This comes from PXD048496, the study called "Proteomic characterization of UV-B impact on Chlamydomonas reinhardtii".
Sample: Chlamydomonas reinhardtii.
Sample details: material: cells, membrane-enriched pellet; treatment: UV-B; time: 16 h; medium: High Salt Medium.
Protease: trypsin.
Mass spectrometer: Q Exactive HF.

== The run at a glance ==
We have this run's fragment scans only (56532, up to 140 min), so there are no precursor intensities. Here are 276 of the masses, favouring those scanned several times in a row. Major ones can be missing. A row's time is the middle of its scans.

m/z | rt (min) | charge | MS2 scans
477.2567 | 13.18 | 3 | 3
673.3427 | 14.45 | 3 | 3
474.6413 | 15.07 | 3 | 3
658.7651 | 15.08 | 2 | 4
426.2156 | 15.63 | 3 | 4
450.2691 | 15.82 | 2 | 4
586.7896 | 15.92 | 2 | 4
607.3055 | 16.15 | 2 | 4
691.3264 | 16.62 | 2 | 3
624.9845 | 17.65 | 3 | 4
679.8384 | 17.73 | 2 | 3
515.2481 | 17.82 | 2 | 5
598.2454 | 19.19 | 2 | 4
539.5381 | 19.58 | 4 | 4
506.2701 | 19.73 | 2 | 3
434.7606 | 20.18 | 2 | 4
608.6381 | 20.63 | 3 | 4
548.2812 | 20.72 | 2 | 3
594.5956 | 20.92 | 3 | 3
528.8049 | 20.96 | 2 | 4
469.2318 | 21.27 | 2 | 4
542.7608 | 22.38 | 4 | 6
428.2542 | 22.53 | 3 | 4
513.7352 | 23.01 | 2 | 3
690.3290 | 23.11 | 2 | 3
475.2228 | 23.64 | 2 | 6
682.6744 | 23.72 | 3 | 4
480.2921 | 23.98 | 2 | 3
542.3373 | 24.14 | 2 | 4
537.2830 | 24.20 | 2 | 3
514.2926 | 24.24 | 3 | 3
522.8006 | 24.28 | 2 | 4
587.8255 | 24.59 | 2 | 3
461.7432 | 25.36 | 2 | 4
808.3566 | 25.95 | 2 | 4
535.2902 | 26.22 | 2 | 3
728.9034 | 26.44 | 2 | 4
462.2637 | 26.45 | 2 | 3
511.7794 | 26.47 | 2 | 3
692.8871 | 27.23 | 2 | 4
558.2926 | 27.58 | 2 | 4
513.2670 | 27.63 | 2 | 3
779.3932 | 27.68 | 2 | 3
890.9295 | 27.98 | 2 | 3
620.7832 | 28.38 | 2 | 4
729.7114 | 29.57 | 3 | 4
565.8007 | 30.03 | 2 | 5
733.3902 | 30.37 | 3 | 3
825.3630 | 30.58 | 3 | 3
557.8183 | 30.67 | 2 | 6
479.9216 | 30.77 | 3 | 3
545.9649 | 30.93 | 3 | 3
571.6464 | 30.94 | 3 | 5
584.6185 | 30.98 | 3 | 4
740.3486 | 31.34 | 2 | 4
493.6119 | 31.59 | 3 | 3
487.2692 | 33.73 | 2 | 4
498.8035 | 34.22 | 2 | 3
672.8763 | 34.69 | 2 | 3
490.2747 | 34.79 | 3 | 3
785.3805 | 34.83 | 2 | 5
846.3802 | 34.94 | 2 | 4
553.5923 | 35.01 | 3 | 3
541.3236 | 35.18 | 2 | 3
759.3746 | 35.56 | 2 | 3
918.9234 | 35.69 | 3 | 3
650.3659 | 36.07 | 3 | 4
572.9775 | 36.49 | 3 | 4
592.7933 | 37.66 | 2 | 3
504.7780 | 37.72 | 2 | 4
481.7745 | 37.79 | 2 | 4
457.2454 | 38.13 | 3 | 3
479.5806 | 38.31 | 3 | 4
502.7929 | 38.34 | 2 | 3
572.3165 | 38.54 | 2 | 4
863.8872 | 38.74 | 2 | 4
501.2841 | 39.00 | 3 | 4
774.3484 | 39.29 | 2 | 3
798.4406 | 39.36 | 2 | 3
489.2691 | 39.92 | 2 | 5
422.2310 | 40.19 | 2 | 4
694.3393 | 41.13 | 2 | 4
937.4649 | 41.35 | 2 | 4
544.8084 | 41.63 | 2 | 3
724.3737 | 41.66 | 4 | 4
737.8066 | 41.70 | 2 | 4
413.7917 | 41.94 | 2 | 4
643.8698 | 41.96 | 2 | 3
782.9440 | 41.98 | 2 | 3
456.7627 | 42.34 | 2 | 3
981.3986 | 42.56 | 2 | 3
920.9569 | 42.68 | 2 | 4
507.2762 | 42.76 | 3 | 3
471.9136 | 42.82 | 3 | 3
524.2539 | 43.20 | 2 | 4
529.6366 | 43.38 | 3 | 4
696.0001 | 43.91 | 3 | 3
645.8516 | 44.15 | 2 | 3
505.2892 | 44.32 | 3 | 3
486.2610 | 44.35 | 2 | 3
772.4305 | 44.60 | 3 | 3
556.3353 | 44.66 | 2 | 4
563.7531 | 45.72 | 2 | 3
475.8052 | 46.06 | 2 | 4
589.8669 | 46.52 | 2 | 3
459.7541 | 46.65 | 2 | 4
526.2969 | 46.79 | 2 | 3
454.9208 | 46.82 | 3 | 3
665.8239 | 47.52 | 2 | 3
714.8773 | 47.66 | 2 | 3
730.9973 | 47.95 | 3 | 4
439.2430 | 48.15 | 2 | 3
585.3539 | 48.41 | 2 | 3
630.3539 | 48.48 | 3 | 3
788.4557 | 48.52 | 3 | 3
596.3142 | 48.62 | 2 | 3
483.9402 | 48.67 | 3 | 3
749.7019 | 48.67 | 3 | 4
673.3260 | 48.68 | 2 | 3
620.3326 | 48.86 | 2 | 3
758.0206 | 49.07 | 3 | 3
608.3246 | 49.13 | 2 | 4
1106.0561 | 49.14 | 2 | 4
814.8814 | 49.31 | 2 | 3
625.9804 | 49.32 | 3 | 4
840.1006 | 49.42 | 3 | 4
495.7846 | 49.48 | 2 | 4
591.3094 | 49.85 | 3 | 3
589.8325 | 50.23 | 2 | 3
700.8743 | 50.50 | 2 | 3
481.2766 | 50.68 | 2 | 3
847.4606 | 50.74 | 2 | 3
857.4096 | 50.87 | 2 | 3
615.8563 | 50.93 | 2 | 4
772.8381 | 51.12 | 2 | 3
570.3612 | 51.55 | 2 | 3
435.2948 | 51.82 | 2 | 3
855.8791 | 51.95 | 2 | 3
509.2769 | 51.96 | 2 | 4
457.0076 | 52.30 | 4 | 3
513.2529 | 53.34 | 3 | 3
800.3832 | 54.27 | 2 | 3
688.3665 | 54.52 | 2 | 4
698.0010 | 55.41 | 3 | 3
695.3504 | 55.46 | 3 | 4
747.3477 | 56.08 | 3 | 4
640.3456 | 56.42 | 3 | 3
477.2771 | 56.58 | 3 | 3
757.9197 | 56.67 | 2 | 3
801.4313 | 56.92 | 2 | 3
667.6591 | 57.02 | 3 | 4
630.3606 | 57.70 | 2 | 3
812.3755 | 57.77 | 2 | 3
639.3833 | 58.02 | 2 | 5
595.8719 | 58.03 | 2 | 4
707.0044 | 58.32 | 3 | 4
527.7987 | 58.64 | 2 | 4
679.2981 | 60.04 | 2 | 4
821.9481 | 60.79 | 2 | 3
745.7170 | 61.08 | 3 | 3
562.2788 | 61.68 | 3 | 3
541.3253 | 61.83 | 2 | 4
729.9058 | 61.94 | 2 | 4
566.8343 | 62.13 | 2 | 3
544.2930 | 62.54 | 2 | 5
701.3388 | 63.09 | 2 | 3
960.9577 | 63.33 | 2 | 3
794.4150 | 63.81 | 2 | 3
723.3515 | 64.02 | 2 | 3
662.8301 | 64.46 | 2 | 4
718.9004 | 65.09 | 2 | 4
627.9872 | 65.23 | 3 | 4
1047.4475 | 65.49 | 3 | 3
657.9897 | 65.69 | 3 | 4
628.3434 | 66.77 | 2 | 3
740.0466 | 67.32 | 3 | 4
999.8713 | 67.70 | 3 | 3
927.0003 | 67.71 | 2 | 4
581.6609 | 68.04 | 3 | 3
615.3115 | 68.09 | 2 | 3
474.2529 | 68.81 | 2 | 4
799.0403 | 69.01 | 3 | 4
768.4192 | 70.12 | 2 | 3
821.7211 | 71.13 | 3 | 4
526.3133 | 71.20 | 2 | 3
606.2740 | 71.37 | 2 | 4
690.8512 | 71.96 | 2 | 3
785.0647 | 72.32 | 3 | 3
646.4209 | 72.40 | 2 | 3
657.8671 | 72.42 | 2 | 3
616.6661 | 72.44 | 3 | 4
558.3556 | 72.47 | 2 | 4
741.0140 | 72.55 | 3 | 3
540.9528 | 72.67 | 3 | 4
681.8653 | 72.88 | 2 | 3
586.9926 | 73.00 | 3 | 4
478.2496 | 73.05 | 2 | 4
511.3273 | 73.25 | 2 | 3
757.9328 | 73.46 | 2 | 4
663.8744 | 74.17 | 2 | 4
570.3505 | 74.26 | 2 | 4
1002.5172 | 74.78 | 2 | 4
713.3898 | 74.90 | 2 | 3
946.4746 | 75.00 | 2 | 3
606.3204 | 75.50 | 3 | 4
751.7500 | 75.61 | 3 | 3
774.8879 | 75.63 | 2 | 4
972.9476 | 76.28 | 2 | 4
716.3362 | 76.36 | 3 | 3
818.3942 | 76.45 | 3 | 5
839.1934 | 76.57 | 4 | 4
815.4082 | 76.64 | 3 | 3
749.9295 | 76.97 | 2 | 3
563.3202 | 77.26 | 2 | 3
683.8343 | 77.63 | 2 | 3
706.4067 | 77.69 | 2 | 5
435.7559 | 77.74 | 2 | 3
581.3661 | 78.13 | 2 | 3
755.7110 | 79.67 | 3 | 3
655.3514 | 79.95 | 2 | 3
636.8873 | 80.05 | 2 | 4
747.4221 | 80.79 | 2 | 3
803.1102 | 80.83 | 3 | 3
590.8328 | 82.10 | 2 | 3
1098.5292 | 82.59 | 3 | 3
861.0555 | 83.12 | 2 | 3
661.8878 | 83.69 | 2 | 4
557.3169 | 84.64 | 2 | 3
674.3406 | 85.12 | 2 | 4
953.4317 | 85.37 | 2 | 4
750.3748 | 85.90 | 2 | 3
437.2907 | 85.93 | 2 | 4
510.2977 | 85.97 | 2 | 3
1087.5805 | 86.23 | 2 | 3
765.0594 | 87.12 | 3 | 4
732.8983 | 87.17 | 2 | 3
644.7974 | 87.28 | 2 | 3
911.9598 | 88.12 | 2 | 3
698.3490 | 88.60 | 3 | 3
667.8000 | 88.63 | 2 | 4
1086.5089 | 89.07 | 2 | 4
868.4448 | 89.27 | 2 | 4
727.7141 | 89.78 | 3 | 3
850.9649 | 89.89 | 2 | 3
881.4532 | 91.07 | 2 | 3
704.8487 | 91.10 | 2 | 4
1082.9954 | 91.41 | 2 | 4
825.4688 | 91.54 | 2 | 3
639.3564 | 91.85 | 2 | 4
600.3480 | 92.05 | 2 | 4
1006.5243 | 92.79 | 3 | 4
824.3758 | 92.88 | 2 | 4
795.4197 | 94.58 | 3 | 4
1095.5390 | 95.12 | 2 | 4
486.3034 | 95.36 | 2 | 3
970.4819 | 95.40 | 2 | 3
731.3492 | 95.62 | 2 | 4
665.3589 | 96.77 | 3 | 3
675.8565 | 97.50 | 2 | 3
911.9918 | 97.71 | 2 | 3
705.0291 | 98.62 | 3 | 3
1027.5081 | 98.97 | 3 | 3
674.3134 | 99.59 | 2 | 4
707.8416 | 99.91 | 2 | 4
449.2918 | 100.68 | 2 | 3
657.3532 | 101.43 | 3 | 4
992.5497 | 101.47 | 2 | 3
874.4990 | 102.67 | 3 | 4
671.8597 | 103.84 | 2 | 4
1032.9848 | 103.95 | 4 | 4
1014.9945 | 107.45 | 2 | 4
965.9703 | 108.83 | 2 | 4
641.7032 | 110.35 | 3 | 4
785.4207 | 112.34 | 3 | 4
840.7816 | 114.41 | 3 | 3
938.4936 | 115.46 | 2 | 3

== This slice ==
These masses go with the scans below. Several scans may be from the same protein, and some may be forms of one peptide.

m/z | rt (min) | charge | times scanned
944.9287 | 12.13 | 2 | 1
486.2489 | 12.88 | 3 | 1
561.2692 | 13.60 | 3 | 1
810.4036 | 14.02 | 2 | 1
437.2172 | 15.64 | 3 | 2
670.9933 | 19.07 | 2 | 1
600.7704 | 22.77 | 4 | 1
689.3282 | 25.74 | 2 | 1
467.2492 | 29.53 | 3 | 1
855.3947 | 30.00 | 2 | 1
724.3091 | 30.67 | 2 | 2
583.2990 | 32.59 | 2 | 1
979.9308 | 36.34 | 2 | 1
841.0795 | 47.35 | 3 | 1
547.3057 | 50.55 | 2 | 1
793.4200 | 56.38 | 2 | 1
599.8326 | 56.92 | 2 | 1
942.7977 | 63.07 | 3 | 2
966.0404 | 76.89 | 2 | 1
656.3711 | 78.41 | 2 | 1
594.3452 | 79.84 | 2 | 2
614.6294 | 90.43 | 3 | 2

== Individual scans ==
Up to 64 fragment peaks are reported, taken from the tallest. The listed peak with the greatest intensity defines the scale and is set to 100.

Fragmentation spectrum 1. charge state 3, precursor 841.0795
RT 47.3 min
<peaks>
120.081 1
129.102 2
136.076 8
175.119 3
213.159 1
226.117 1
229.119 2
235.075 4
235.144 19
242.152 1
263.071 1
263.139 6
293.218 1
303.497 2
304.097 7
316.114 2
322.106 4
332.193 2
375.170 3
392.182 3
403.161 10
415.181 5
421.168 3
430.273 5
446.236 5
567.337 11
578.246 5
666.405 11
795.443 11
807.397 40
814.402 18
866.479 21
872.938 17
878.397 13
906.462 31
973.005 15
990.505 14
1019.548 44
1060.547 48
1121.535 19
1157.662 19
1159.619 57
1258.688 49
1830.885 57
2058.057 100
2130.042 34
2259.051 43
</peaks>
Best hit: YVEADLSGGDLEDKYAEVHAAIR
Confidence in the match: very high, 99%
Alternatives: -
Fragment matches: 136.076: imm. Y | 175.119: y1 | 235.144: a2 | 263.139: b2 | 316.114: int. EAD | 392.182: b3 | 415.181: int. VEAD | 430.273: y4 | 567.337: y5 | 578.246: b5 | 666.405: y6 | 795.443: y7 | 866.479: y8 | 1121.535: y21-NH3++ | 1830.885: y17 | 2130.042: y20 | 2259.051: y21

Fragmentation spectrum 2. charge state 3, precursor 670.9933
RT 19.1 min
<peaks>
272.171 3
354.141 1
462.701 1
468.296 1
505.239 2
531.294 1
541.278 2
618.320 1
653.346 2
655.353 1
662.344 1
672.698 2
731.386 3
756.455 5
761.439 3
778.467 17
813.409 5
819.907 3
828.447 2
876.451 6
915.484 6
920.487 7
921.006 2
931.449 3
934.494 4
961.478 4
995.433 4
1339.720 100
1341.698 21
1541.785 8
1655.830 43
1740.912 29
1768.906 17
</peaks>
Best hit: not identified

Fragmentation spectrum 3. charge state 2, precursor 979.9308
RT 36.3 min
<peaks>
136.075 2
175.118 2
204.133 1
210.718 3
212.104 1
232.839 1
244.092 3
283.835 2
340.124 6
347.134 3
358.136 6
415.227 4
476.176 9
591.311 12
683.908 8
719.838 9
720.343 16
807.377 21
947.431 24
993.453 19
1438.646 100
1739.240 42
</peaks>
Best hit: GGGGEYPGGSFWSEGTQTGK
Confidence in the match: high, 90%
Alternatives: -
Fragment matches: 136.075: imm. Y | 204.133: y2 | 244.092: int. GGE | 340.124: b5-H2O | 358.136: b5 | 415.227: y4-H2O | 591.311: y6 | 719.838: y14++ | 720.343: y7 | 807.377: y8 | 993.453: y9 | 1438.646: y14

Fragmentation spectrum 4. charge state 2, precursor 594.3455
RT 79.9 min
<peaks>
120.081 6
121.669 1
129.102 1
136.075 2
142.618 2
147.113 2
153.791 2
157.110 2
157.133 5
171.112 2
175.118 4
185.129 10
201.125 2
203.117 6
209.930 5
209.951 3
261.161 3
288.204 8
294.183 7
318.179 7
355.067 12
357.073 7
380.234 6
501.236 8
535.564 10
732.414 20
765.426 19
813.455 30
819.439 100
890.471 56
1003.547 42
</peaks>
Best hit: LALASMIAEIR
Confidence in the match: very high, 99%
Alternatives: -
Fragment matches: 157.133: a2 | 175.118: y1 | 185.129: b2 | 288.204: y2 | 732.414: y6 | 819.439: y7 | 890.471: y8 | 1003.547: y9

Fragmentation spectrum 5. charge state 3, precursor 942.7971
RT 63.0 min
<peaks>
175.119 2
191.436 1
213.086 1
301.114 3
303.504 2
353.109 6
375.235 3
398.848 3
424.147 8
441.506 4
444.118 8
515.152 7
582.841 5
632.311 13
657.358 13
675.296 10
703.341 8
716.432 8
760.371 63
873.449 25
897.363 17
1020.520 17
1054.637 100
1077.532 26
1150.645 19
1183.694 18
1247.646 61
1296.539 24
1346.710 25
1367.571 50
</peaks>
Best hit: LSHDQDAETANNAIVGLGFLGAGTNNAR
Confidence in the match: high, 90%
Alternatives: -
Fragment matches: 175.119: y1 | 632.311: y6 | 675.296: b13-H2O++ | 703.341: y7 | 760.371: y8 | 873.449: y9 | 1020.520: y10 | 1077.532: y11 | 1247.646: y13 | 1296.539: b12 | 1346.710: y14 | 1367.571: b13

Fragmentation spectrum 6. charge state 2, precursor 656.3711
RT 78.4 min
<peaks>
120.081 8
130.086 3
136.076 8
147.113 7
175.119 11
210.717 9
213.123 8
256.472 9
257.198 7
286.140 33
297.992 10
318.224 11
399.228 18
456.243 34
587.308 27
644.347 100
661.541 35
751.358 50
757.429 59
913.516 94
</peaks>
Best hit: (+27.99)-SAVLGVLGGGQLGR
Confidence in the match: low, 40%
Alternatives: -
Fragment matches: 175.119: y1 | 286.140: b3 | 399.228: b4 | 456.243: b5 | 644.347: y7 | 757.429: y8 | 913.516: y10

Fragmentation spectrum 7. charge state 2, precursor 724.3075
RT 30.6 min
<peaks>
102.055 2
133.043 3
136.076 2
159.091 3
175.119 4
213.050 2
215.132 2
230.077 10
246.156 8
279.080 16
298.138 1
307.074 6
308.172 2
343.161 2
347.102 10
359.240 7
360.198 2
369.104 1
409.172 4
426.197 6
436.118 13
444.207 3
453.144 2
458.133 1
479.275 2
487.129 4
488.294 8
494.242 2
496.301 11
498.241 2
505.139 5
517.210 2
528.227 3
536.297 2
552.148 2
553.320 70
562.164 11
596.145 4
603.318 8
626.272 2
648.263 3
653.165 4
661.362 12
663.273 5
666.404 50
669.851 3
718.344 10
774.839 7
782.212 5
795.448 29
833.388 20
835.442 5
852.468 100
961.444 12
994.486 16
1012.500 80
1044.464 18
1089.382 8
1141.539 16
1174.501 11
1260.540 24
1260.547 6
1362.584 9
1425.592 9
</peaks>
Best hit: C(+39.99)YEC(+57.02)GEIGHIAR
Confidence in the match: moderate, 75%
Alternatives: -
Fragment matches: 102.055: imm. E | 133.043: imm. C(cam) | 136.076: imm. Y | 175.119: y1 | 246.156: y2 | 279.080: a2 | 307.074: b2 | 308.172: int. IGH | 347.102: int. EC(+57.02)G | 359.240: y3 | 436.118: b3 | 453.144: int. YEC(+57.02) | 479.275: y4-NH3 | 496.301: y4 | 498.241: y9-NH3++ | 536.297: y5-NH3 | 553.320: y5 | 596.145: b4 | 653.165: b5 | 666.404: y6 | 782.212: b6 | 795.448: y7 | 835.442: y8-NH3 | 852.468: y8 | 994.486: y9-H2O | 1012.500: y9 | 1089.382: b9 | 1141.539: y10

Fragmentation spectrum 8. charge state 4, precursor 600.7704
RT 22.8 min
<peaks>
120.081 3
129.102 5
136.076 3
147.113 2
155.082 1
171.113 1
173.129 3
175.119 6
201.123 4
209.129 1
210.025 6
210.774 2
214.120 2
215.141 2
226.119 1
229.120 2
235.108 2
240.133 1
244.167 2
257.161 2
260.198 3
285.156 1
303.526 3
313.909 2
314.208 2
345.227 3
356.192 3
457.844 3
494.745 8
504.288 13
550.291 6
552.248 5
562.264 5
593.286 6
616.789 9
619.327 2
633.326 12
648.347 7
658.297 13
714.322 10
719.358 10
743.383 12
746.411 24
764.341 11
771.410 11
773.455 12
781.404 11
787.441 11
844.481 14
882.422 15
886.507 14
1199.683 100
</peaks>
Best hit: KPPGFAFM(+15.99)EM(+15.99)EDDRDAADAVR
Confidence in the match: high, 90%
Alternatives: -
Fragment matches: 120.081: imm. F | 175.119: y1 | 209.129: b2-NH3 | 257.161: y2-NH3 | 345.227: y3 | 494.745: y9++ | 552.248: y10++ | 616.789: y11++

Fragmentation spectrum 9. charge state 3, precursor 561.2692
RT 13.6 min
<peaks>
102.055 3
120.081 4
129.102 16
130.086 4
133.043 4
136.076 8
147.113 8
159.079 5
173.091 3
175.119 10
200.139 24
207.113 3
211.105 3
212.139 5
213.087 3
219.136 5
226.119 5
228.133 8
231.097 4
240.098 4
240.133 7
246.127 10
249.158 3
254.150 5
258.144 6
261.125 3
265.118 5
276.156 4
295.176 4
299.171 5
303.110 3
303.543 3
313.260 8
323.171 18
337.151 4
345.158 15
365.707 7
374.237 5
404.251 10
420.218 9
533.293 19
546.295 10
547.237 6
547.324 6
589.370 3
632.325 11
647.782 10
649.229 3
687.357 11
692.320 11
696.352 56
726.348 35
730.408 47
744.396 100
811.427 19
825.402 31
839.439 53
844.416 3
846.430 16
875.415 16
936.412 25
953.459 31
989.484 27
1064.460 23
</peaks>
Best hit: NLAAETEQEYEKEK
Confidence in the match: very high, 99%
Alternatives: -
Fragment matches: 102.055: imm. E | 129.102: y1-H2O | 130.086: y1-NH3 | 136.076: imm. Y | 147.113: y1 | 200.139: a2 | 211.105: b2-NH3 | 228.133: b2 | 258.144: y2-H2O | 276.156: y2 | 299.171: b3 | 404.251: y3 | 533.293: y4 | 647.782: y10-H2O++ | 692.320: y11++ | 696.352: y5 | 825.402: y6 | 953.459: y7

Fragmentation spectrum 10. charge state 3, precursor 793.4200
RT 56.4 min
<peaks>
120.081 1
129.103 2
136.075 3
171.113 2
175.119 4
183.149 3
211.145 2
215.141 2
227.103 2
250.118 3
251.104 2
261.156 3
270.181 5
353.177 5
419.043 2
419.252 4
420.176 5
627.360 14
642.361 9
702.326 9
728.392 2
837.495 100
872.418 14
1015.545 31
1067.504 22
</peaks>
Best hit: VAVLSTGDEVVDPSTAPLGPGQIR
Confidence in the match: low, 60%
Alternatives: -
Fragment matches: 171.113: b2 | 175.119: y1 | 183.149: int. PL-CO | 211.145: int. PL | 270.181: b3 | 419.252: y8++ | 627.360: y6 | 837.495: y8

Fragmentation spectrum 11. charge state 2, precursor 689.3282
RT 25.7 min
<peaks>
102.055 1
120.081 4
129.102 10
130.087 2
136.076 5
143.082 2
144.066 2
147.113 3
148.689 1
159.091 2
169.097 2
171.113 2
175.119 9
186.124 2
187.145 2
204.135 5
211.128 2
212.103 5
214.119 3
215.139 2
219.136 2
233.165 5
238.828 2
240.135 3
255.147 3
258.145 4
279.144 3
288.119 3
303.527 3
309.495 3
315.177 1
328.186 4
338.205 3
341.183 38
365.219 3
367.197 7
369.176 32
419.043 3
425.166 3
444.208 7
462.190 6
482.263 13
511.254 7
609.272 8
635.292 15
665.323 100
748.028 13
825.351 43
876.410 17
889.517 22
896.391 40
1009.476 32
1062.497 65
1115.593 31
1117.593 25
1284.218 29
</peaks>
Best hit: (-17.03)-QTGVLAC(+57.02)PGGSYGK
Confidence in the match: very high, 99%
Alternatives: -
Fragment matches: 129.102: y1-H2O | 130.087: y1-NH3 | 136.076: imm. Y | 147.113: y1 | 186.124: y2-H2O | 204.135: y2 | 212.103: int. PGG | 240.135: int. TGV-H2O | 258.145: int. TGV | 341.183: a4 | 367.197: y3 | 369.176: b4 | 482.263: b5 | 511.254: y5 | 665.323: y7 | 825.351: y8 | 896.391: y9 | 1009.476: y10

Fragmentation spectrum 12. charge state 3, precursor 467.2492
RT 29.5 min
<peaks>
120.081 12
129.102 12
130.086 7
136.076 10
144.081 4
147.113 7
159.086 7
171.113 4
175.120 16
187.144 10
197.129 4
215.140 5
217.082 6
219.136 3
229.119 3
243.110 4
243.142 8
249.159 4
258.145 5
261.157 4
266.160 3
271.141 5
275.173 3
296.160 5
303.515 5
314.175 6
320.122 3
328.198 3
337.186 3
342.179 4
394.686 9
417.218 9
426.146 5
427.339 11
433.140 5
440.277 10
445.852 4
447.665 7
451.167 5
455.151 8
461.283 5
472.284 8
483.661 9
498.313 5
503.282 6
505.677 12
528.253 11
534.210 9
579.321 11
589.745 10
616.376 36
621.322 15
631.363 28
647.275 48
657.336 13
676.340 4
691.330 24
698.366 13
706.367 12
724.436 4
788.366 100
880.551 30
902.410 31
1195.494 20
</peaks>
Best hit: GLLTINPYHTDR
Confidence in the match: very high, 99%
Alternatives: -
Fragment matches: 136.076: imm. Y | 171.113: b2 | 175.120: y1 | 394.686: y6++ | 528.253: y4 | 691.330: y5 | 788.366: y6 | 902.410: y7

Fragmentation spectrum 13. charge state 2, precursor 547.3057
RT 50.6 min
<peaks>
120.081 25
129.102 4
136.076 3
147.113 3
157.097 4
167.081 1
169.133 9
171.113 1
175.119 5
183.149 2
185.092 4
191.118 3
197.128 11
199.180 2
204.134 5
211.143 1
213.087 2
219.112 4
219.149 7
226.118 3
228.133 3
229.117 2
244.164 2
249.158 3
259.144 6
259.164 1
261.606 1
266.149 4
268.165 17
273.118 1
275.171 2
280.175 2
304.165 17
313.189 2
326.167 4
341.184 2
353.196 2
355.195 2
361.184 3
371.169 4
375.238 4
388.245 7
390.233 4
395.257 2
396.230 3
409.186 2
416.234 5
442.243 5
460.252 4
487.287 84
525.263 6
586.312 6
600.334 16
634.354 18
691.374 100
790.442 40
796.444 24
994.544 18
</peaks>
Best hit: VGFVGFPSVGK
Confidence in the match: very high, 99%
Alternatives: -
Fragment matches: 120.081: imm. F | 129.102: a2 | 147.113: y1 | 157.097: b2 | 167.081: int. PS-H2O | 185.092: int. PS | 204.134: y2 | 304.165: b3 | 341.184: int. PSVG | 361.184: int. GFVG | 390.233: y4 | 442.243: b5-H2O | 460.252: b5 | 487.287: y5 | 634.354: y6 | 691.374: y7 | 790.442: y8 | 994.544: y10

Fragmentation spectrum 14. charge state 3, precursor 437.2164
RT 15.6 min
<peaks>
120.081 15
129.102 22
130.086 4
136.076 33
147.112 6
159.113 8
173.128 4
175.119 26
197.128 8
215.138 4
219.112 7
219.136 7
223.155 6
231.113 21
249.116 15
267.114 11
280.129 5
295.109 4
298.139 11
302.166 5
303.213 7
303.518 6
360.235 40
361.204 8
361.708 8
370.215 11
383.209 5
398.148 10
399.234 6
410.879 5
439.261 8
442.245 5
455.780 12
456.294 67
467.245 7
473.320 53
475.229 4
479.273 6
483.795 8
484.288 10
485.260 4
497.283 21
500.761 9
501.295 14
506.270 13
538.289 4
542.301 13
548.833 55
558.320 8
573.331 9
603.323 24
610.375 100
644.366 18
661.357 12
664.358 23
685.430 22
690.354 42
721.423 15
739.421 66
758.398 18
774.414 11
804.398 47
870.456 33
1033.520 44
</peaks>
Best hit: EFYMEHIGKR
Confidence in the match: very high, 99%
Alternatives: -
Fragment matches: 120.081: imm. F | 136.076: imm. Y | 175.119: y1 | 267.114: int. YM-CO | 295.109: int. YM | 303.213: y2 | 360.235: y3 | 361.204: y6-H2O++ | 370.215: y6++ | 398.148: int. MEH | 456.294: y4-NH3 | 473.320: y4 | 610.375: y5 | 739.421: y6 | 870.456: y7 | 1033.520: y8

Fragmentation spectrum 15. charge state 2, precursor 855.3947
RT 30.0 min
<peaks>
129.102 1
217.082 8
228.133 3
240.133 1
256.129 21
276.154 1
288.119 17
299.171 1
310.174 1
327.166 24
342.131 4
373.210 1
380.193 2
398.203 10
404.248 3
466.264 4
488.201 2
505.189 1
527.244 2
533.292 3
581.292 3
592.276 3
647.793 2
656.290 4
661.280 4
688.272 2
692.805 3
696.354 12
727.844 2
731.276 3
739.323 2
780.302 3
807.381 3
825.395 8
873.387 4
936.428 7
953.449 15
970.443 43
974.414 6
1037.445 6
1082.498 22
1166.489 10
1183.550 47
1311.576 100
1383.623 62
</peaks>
Against scan 9, the neutral mass is about 27.99 Da heavier. The peaks in common include that scan's y2, y3, y4, y5, y6 and y7. Shifted by that mass: that scan's b2 to 256.129, b3 to 327.166.
Best hit: (+27.99)-NLAAETEQEYEKEK
Confidence in the match: high, 85%
Alternatives: -
Fragment matches: 129.102: y1-H2O | 228.133: a2 | 256.129: b2 | 276.154: y2 | 299.171: a3 | 327.166: b3 | 380.193: b4-H2O | 398.203: b4 | 404.248: y3 | 488.201: int. ETEQ | 527.244: b5 | 533.292: y4 | 592.276: y9++ | 647.793: y10-H2O++ | 696.354: y5 | 739.323: b7-H2O | 807.381: y6-H2O | 825.395: y6 | 936.428: y7-NH3 | 953.449: y7 | 1082.498: y8 | 1183.550: y9 | 1383.623: y11

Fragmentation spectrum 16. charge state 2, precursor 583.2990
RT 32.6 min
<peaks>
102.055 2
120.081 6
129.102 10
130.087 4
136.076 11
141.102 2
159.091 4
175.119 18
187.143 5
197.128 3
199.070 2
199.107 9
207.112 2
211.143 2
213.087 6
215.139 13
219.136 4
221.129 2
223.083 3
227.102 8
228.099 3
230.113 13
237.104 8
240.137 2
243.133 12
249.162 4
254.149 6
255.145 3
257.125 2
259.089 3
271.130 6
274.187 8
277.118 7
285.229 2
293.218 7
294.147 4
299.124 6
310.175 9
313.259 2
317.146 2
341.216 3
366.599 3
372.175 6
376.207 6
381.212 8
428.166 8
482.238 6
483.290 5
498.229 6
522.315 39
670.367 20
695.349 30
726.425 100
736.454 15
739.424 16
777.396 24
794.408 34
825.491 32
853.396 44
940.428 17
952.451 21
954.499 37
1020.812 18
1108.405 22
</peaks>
Best hit: LEEVGWAAYK
Confidence in the match: very high, 98%
Alternatives: -
Fragment matches: 102.055: imm. E | 129.102: y1-H2O | 130.087: y1-NH3 | 136.076: imm. Y | 159.091: imm. W | 215.139: a2 | 243.133: b2 | 310.175: y2 | 372.175: b3 | 381.212: y3 | 695.349: y6 | 777.396: y7-NH3 | 794.408: y7

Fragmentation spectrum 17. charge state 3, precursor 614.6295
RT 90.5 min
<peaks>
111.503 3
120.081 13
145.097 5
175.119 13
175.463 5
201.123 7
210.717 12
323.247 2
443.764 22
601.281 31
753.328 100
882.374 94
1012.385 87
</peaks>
Best hit: TAEDALIFVEGMQFDR
Confidence in the match: high, 90%
Alternatives: -
Fragment matches: 120.081: imm. F | 145.097: a2 | 175.119: y1 | 601.281: b6 | 753.328: y6 | 882.374: y7

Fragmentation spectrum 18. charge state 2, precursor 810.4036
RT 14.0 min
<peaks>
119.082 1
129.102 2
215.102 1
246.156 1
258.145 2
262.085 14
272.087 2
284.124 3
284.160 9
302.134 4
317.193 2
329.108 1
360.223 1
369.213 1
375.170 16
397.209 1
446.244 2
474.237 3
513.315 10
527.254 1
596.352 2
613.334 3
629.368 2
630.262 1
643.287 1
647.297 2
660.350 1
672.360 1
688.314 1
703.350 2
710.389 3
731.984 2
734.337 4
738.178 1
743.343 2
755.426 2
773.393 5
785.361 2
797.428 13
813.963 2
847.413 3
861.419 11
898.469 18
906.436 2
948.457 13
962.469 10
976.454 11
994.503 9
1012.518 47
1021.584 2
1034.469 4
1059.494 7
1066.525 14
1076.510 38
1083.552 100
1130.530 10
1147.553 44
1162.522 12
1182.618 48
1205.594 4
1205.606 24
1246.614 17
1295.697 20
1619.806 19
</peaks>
Best hit: VDSIKETLSNEEQK
Confidence in the match: high, 90%
Alternatives: -
Fragment matches: 129.102: y1-H2O | 215.102: b2 | 258.145: y2-NH3 | 284.124: b3-H2O | 302.134: b3 | 397.209: b4-H2O | 630.262: y5-NH3 | 647.297: y5 | 672.360: b6 | 703.350: y12++ | 734.337: y6 | 773.393: b7 | 847.413: y7 | 948.457: y8 | 1059.494: y9-H2O | 1205.606: y10 | 1619.806: precursor

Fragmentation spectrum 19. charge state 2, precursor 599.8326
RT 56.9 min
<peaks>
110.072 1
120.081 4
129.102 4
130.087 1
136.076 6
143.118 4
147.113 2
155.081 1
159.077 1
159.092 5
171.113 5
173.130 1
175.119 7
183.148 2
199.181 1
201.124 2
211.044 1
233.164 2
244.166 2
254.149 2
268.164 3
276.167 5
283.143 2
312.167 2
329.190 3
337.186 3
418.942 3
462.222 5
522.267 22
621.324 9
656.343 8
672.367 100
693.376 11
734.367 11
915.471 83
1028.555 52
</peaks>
Best hit: AVLGWPLGETR
Confidence in the match: very high, 99%
Alternatives: -
Fragment matches: 143.118: a2 | 159.092: imm. W | 171.113: b2 | 175.119: y1 | 268.164: int. PLG | 276.167: y2 | 672.367: y6 | 915.471: y8 | 1028.555: y9

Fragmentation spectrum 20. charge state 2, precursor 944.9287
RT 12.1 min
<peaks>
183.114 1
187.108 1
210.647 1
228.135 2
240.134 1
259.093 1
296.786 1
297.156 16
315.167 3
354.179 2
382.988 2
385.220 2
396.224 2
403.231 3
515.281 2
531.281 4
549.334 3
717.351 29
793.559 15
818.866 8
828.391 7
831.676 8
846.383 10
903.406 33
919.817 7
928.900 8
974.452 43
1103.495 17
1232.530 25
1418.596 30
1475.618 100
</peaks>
Best hit: GAVSVGGEEEAGEGEQQQK
Confidence in the match: very high, 99%
Alternatives: -
Fragment matches: 187.108: int. VS | 228.135: b3 | 259.093: int. EE | 297.156: b4-H2O | 315.167: b4 | 385.220: y3-H2O | 396.224: b5-H2O | 403.231: y3 | 531.281: y4 | 717.351: y6 | 828.391: y7-H2O | 846.383: y7 | 903.406: y8 | 974.452: y9 | 1103.495: y10 | 1232.530: y11 | 1418.596: y13 | 1475.618: y14

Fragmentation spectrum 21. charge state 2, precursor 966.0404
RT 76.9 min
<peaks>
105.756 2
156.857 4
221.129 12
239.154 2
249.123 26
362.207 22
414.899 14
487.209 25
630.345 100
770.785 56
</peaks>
Best hit: TFLLADVVVTEIPEKEK
Confidence in the match: low, 60%
Alternatives: -
Fragment matches: 221.129: a2 | 249.123: b2 | 362.207: b3 | 630.345: y5

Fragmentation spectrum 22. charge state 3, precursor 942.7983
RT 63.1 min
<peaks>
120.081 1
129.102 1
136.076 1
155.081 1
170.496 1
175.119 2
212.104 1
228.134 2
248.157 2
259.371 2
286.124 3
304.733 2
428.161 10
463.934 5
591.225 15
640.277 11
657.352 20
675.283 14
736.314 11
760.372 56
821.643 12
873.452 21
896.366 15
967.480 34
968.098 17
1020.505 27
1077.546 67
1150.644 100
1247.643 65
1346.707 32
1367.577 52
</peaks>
Same precursor as scan 5 and at about the same time. The peaks in common include that scan's b13, y1, y8, y9, y10, y11, y13 and y14.
Best hit: LSHDQDAETANNAIVGLGFLGAGTNNAR
Confidence in the match: high, 90%
Alternatives: -
Fragment matches: 120.081: imm. F | 175.119: y1 | 228.134: int. GLG | 675.283: b13-H2O++ | 760.372: y8 | 873.452: y9 | 896.366: b8 | 1020.505: y10 | 1077.546: y11 | 1247.643: y13 | 1346.707: y14 | 1367.577: b13

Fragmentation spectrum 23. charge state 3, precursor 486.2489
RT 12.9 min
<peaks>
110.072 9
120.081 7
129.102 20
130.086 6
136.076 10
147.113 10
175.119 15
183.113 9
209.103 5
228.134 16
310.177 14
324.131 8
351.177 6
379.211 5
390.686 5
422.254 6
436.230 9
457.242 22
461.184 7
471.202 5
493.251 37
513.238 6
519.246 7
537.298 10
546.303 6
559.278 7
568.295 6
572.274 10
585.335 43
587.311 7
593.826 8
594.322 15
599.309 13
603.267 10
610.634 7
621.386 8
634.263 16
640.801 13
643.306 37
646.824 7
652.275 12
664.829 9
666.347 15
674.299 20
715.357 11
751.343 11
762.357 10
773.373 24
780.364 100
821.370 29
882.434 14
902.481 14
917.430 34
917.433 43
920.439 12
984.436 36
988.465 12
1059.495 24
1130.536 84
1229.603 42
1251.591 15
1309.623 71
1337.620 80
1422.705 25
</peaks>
Best hit: GAVVAAAHHADFYK
Confidence in the match: very high, 99%
Alternatives: -
Fragment matches: 110.072: imm. H | 120.081: imm. F | 129.102: y1-H2O | 130.086: y1-NH3 | 136.076: imm. Y | 147.113: y1 | 228.134: b3 | 310.177: y2 | 324.131: int. HAD | 351.177: int. AAAH | 390.686: y6++ | 457.242: y3 | 572.274: y4 | 643.306: y5 | 664.829: y12++ | 762.357: y6-H2O | 780.364: y6 | 917.430: y7 | 988.465: y8 | 1059.495: y9 | 1130.536: y10 | 1229.603: y11

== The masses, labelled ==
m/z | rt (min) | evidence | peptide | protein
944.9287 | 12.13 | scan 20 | GAVSVGGEEEAGEGEQQQK | Uncharacterized protein (A8J927)
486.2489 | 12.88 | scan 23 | GAVVAAAHHADFYK | Uncharacterized protein (A8J927)
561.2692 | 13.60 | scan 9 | NLAAETEQEYEKEK | Uncharacterized protein (A8ITH8)
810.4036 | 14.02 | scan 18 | VDSIKETLSNEEQK | Uncharacterized protein (A8ITH8)
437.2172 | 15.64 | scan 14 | EFYMEHIGKR | cox3
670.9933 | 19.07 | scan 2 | not assigned | -
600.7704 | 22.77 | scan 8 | KPPGFAFM(+15.99)EM(+15.99)EDDRDAADAVR | Uncharacterized protein (A8J4I2)
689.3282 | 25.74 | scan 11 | (-17.03)-QTGVLAC(+57.02)PGGSYGK | Transmembrane 9 superfamily member (A0A2K3D1S0)
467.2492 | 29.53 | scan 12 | GLLTINPYHTDR | 26S proteasome non-ATPase regulatory subunit 2 homolog (A0A2K3CVU3)
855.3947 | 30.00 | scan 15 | (+27.99)-NLAAETEQEYEKEK | Uncharacterized protein (A8ITH8)
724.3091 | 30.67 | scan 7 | C(+39.99)YEC(+57.02)GEIGHIAR (uncertain) | Uncharacterized protein (A8J4I2), if the peptide is right
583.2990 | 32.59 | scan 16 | LEEVGWAAYK | phosphoribosylaminoimidazole carboxylase (A8IJJ8)
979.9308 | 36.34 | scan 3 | GGGGEYPGGSFWSEGTQTGK | Uncharacterized protein (A8J843)
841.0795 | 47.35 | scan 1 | YVEADLSGGDLEDKYAEVHAAIR | Large ribosomal subunit protein uL18 C-terminal eukaryotes domain-containing protein (A8HP55)
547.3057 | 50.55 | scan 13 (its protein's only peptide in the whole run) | VGFVGFPSVGK | DRG1p (rests on one peptide)
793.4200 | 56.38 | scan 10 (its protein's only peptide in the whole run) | VAVLSTGDEVVDPSTAPLGPGQIR (uncertain) | Molybdopterin biosynthesis protein CNX1 (A0A2K3DB71), if the peptide is right (rests on one peptide)
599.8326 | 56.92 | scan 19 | AVLGWPLGETR | phosphoribosylaminoimidazole carboxylase (A8IJJ8)
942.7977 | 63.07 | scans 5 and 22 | LSHDQDAETANNAIVGLGFLGAGTNNAR | 26S proteasome non-ATPase regulatory subunit 2 homolog (A0A2K3CVU3)
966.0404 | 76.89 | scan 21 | TFLLADVVVTEIPEKEK (uncertain) | Uncharacterized protein (A8ITH8), if the peptide is right
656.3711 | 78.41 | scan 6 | (+27.99)-SAVLGVLGGGQLGR (only a guess) | phosphoribosylaminoimidazole carboxylase (A8IJJ8), if the peptide is right
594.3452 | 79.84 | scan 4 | LALASMIAEIR | 26S proteasome non-ATPase regulatory subunit 2 homolog (A0A2K3CVU3)
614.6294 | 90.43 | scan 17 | TAEDALIFVEGMQFDR | Uncharacterized protein (A8ITH8)

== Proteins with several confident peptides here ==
- Scans 4, 5, 12 and 22: 3 peptides of 26S proteasome non-ATPase regulatory subunit 2 homolog (CHLRE_16g676197v5, A0A2K3CVU3). These scans cover residues 59-69, 700-727 and 761-772 of its 900 residues.
- Scans 9, 15, 17 and 18: 3 peptides of Uncharacterized protein (CHLRE_07g339150v5, A8ITH8). These scans cover residues 213-228, 382-395 and 457-470 of its 577 residues. Scan 21 may belong here too.
- Scans 16 and 19: 2 peptides of phosphoribosylaminoimidazole carboxylase (CHLRE_12g503300v5, A8IJJ8). These scans cover residues 368-378 and 641-650 of its 651 residues. Scan 6 may belong here too.
- Scans 20 and 23: 2 peptides of Uncharacterized protein (CHLRE_06g278169v5, A8J927). These scans cover residues 290-303 and 459-477 of its 505 residues.